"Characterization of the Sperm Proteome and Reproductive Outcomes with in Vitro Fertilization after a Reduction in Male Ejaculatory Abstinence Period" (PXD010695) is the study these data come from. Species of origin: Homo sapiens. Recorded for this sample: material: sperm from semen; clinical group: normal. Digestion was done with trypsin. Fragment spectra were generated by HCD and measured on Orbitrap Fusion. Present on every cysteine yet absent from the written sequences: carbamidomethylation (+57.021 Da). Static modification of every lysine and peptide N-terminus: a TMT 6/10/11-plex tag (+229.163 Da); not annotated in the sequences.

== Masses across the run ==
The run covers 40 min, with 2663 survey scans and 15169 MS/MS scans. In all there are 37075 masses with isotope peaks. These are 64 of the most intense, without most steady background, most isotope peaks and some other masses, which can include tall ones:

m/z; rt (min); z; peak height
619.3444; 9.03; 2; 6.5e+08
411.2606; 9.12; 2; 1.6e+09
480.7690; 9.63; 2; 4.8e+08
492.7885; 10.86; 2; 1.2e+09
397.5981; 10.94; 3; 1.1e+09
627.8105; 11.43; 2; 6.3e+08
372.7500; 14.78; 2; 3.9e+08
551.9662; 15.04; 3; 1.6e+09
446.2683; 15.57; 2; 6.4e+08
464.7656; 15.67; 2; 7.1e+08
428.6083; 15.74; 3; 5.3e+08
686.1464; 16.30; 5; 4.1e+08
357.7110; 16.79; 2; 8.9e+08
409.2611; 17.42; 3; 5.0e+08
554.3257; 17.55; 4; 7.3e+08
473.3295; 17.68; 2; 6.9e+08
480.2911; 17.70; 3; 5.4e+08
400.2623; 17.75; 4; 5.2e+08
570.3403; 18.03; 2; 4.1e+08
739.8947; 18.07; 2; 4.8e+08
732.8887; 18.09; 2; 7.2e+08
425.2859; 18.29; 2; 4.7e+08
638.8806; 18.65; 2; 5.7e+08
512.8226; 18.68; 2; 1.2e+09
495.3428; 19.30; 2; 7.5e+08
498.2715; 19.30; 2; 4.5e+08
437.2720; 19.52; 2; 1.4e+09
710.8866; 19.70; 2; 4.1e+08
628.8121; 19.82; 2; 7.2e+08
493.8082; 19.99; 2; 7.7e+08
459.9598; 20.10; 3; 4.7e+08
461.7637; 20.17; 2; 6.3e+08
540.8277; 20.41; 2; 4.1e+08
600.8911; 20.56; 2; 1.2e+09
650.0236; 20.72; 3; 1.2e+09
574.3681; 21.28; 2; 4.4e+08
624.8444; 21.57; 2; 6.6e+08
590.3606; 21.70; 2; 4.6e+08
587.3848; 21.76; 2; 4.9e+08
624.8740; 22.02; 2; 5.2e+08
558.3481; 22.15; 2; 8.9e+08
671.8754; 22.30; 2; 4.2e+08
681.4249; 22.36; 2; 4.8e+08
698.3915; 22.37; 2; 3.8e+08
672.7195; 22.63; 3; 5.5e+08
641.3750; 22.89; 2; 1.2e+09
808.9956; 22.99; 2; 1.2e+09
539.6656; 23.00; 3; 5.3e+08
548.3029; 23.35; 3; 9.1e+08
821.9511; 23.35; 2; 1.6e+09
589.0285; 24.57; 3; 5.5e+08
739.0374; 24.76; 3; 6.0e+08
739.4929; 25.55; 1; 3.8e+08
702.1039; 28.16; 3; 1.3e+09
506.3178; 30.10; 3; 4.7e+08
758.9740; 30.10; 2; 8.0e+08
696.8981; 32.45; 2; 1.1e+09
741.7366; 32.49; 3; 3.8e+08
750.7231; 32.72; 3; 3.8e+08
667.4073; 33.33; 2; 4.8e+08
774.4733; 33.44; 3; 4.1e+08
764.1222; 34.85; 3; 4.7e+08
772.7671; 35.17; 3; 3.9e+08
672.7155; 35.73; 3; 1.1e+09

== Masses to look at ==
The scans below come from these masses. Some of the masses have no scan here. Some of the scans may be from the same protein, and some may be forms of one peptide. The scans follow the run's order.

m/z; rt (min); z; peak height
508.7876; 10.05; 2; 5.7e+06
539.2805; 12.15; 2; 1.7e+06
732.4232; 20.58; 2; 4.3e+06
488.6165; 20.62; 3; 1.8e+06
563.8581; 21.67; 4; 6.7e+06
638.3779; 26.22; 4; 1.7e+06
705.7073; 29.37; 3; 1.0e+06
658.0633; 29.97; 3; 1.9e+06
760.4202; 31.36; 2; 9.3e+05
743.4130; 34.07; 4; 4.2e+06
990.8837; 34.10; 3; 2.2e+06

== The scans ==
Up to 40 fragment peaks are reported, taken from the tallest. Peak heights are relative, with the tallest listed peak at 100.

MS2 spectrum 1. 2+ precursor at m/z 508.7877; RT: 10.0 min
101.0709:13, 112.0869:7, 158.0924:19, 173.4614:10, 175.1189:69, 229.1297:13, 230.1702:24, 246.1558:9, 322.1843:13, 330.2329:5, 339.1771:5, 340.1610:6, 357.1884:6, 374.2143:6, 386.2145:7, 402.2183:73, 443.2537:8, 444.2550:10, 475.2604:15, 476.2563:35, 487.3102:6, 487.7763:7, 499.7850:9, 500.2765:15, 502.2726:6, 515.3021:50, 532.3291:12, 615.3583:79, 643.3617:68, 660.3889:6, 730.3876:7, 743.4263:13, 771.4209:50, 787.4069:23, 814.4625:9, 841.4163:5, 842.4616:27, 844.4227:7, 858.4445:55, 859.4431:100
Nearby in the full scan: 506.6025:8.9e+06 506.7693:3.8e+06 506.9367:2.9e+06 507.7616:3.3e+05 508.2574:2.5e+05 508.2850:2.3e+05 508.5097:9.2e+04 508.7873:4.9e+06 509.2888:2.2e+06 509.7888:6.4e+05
Call: GDIQQAR
ID confidence: very high
From: BAG family molecular chaperone regulator 5 (BAG5, Q9UL15)
Peak annotations: Q immonium 101.0709; R-NH3 immonium 112.0869; y1-NH3 158.0924; y1 175.1189; y2-NH3 229.1297; cleaved tag 230.1702; y2 246.1558; y3-NH3 357.1884; y3 374.2143; b2 402.2183; a3 487.3102; p-H2O²⁺ 499.7850; p-NH3²⁺ 500.2765; y4 502.2726; b3 515.3021; y5 615.3583; b4 643.3617; y6 730.3876; a5 743.4263; b5 771.4209; a6 814.4625; b6 842.4616

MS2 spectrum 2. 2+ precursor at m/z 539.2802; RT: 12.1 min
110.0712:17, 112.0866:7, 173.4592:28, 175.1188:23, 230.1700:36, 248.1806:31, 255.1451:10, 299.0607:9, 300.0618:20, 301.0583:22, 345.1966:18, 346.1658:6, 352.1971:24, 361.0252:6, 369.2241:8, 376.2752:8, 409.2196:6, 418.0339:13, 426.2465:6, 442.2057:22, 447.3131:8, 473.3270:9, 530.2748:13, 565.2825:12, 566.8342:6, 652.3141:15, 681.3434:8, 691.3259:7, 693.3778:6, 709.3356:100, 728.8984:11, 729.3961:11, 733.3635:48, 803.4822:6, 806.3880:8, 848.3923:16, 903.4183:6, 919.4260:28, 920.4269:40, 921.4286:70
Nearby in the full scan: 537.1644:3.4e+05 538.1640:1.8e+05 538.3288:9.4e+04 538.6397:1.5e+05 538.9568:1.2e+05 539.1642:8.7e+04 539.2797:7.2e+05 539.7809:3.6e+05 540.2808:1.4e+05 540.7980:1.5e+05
Call: DGYSGPPR
ID confidence: very high
From: RNA-binding motif protein, X-linked-like-2 (RBMXL2, O75526)
Peak annotations: R-NH3 immonium 112.0866; y1 175.1188; cleaved tag 230.1700; y2-NH3 255.1451; b1 345.1966; y3-NH3 352.1971; y3 369.2241; y4-NH3 409.2196; y4 426.2465; p-H2O²⁺ 530.2748; b3 565.2825; b4 652.3141; a5 681.3434; b5-H2O 691.3259; b5 709.3356; y7 733.3635; b6 806.3880

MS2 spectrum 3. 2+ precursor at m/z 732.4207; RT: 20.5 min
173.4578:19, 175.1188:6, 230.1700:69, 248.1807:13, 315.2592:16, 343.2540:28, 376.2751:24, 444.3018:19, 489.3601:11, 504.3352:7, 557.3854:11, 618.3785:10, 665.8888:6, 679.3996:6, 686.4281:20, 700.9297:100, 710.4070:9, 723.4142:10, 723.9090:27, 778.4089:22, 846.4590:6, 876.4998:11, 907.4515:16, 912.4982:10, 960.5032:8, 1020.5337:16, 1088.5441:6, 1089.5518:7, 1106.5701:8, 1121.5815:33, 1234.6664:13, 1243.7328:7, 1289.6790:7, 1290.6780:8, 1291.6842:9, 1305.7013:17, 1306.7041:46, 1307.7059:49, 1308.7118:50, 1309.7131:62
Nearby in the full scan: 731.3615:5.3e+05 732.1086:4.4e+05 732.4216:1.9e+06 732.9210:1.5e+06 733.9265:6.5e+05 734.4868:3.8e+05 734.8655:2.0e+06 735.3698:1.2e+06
Call: LTLECNQK
ID confidence: very high
From: Coiled-coil domain-containing protein 39 (CCDC39, Q9UFE4)
Peak annotations: cleaved tag 230.1700; a1 315.2592; b1 343.2540; y1 376.2751; b2 444.3018; y2 504.3352; b3 557.3854; y3 618.3785; b4 686.4281; p-H2O²⁺ 723.4142; p-NH3²⁺ 723.9090; y4 778.4089; b5 846.4590; y5 907.4515; b6 960.5032; y6 1020.5337; y7 1121.5815

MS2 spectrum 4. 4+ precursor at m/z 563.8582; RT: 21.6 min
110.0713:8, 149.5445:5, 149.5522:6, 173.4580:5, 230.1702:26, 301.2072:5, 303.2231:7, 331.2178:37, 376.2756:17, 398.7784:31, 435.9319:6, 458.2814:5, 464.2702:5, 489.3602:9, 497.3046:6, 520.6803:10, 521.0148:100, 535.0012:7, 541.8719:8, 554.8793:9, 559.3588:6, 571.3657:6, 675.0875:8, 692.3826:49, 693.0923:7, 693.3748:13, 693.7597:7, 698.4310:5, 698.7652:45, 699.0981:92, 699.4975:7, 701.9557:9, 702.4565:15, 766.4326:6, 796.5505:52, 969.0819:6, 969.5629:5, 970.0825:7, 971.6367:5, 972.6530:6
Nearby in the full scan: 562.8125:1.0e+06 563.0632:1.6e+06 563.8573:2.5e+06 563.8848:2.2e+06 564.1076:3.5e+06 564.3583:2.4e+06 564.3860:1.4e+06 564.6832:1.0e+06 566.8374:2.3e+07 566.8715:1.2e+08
Call: AYIN(+0.98)KVEELKK
ID confidence: high
From: Acyl-CoA-binding protein (DBI, P07108)
Peak annotations: cleaved tag 230.1702; b1 301.2072; y1 376.2756; b2 464.2702; y7³⁺ 521.0148; y8³⁺ 559.3588; b4 692.3826

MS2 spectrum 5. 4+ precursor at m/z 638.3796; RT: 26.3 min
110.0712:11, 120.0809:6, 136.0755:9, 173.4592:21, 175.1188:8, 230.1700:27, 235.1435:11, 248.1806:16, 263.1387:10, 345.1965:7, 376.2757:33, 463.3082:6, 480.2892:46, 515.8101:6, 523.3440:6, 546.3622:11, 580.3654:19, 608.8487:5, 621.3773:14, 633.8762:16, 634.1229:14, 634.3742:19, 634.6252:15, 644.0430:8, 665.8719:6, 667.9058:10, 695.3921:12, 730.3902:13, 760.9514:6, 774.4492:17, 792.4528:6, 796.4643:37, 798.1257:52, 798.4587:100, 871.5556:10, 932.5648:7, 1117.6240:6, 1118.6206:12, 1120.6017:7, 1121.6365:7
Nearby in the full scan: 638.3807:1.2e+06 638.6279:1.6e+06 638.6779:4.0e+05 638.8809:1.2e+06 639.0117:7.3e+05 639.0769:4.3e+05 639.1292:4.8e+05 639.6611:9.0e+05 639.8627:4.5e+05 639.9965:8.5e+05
Call: AKWDAWNELKGTSK
ID confidence: very high
From: Acyl-CoA-binding protein (DBI, P07108)
Peak annotations: cleaved tag 230.1700; y1 376.2757; y2 463.3082; b4²⁺ 480.2892; b5²⁺ 515.8101; y6²⁺ 546.3622; b6²⁺ 608.8487; y4 621.3773; p-H2O⁴⁺ 633.8762; p-NH3⁴⁺ 634.1229; p-NH3⁴⁺ M+1 634.3742; p-NH3⁴⁺ M+2 634.6252; b10³⁺ 644.0430; b7²⁺ 665.8719; y8²⁺ 667.9058; b8²⁺ 730.3902; y9²⁺ 760.9514; y10²⁺ 796.4643

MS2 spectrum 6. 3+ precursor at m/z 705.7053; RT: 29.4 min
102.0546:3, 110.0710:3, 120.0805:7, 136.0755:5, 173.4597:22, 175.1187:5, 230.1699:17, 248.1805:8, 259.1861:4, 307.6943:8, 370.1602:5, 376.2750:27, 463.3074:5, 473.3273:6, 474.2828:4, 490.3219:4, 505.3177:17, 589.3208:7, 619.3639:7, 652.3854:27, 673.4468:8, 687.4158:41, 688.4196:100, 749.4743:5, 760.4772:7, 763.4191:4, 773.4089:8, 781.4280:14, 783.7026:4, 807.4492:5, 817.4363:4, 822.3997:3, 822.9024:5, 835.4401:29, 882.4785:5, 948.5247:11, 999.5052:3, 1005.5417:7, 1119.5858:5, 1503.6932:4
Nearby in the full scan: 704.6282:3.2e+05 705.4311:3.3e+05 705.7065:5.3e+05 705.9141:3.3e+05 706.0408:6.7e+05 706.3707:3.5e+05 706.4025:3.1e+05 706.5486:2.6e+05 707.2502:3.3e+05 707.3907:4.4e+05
Call: FLESEIGNNTEFEK
ID confidence: very high
From: Coiled-coil domain-containing protein 39 (CCDC39, Q9UFE4)
Peak annotations: E immonium 102.0546; F immonium 120.0805; cleaved tag 230.1699; y1 376.2750; b2 490.3219; y2 505.3177; b3 619.3639; y3 652.3854; y4-H2O 763.4191; y4 781.4280; a5 807.4492; b5 835.4401; y5 882.4785; b6 948.5247; b7 1005.5417; b8 1119.5858

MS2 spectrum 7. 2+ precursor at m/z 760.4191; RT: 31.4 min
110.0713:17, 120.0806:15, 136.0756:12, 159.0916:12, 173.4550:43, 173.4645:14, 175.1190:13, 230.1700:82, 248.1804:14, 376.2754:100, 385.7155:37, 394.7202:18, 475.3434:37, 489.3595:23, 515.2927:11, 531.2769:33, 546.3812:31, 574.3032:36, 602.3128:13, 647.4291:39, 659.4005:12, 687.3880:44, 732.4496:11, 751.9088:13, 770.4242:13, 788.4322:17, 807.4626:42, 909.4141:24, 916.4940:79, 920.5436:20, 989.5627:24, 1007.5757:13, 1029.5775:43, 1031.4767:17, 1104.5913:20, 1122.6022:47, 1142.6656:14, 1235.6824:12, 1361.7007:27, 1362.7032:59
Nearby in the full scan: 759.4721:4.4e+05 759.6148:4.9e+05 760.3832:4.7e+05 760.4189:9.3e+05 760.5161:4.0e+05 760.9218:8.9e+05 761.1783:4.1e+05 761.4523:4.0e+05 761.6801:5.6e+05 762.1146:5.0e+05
Call: WDAWNELK
ID confidence: very high
From: Acyl-CoA-binding protein (DBI, P07108)
Peak annotations: W immonium 159.0916; cleaved tag 230.1700; y1 376.2754; y2 489.3595; b2 531.2769; b3 602.3128; y4 732.4496; p-NH3²⁺ 751.9088; y6 989.5627; b6 1031.4767; y7 1104.5913

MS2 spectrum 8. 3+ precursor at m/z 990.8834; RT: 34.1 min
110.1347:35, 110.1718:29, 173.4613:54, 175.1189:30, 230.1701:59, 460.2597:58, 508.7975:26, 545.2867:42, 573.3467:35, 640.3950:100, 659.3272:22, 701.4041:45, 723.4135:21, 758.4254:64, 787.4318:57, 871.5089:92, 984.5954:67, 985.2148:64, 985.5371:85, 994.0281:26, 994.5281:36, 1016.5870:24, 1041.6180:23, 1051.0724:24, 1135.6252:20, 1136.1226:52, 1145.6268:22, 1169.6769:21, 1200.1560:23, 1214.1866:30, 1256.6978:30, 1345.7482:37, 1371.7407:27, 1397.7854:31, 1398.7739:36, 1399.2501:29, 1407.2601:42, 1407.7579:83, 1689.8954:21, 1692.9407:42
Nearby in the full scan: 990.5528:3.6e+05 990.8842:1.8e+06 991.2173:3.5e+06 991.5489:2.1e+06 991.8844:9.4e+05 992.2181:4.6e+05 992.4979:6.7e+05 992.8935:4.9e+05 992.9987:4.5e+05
Call: TELQGLIGQLDEVSLEKNPCIR
ID confidence: very high
From: BAG family molecular chaperone regulator 5 (BAG5, Q9UL15)
Peak annotations: y1 175.1189; cleaved tag 230.1701; b2 460.2597; y6²⁺ 508.7975; y4 545.2867; b3 573.3467; y5 659.3272; b4 701.4041; b5 758.4254; y11²⁺ 787.4318; b6 871.5089; b7 984.5954; p-NH3³⁺ 985.2148; y15²⁺ 994.0281; y15²⁺ M+1 994.5281; y6 1016.5870; b8 1041.6180; y18²⁺ 1135.6252; y18²⁺ M+1 1136.1226; y7 1145.6268; b9 1169.6769; y9 1345.7482; b11 1397.7854; b21²⁺ 1398.7739

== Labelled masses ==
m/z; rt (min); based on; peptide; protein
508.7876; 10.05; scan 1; GDIQQAR; BAG5
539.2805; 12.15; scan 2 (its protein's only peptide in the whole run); DGYSGPPR; RBMXL2 (rests on one peptide)
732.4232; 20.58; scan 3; LTLECNQK; CCDC39
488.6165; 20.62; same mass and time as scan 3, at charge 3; LTLECNQK; CCDC39
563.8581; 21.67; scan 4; AYIN(+0.98)KVEELKK; DBI
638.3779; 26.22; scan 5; AKWDAWNELKGTSK; DBI
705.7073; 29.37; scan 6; FLESEIGNNTEFEK; CCDC39
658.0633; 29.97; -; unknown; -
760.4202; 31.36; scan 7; WDAWNELK; DBI
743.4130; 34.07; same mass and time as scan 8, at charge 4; TELQGLIGQLDEVSLEKNPCIR; BAG5
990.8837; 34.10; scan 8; TELQGLIGQLDEVSLEKNPCIR; BAG5

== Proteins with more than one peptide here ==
- Scans 1 and 8: 2 peptides of BAG family molecular chaperone regulator 5 (BAG5, Q9UL15). These scans cover residues 62-68 and 308-329 of its 447 residues.
- Scans 3 and 6: 2 peptides of Coiled-coil domain-containing protein 39 (CCDC39, Q9UFE4). These scans cover residues 181-188 and 268-281 of its 941 residues.
- Scans 4, 5 and 7: 3 peptides of Acyl-CoA-binding protein (DBI, P07108). These scans cover residues 54-67 and 73-83 of its 87 residues.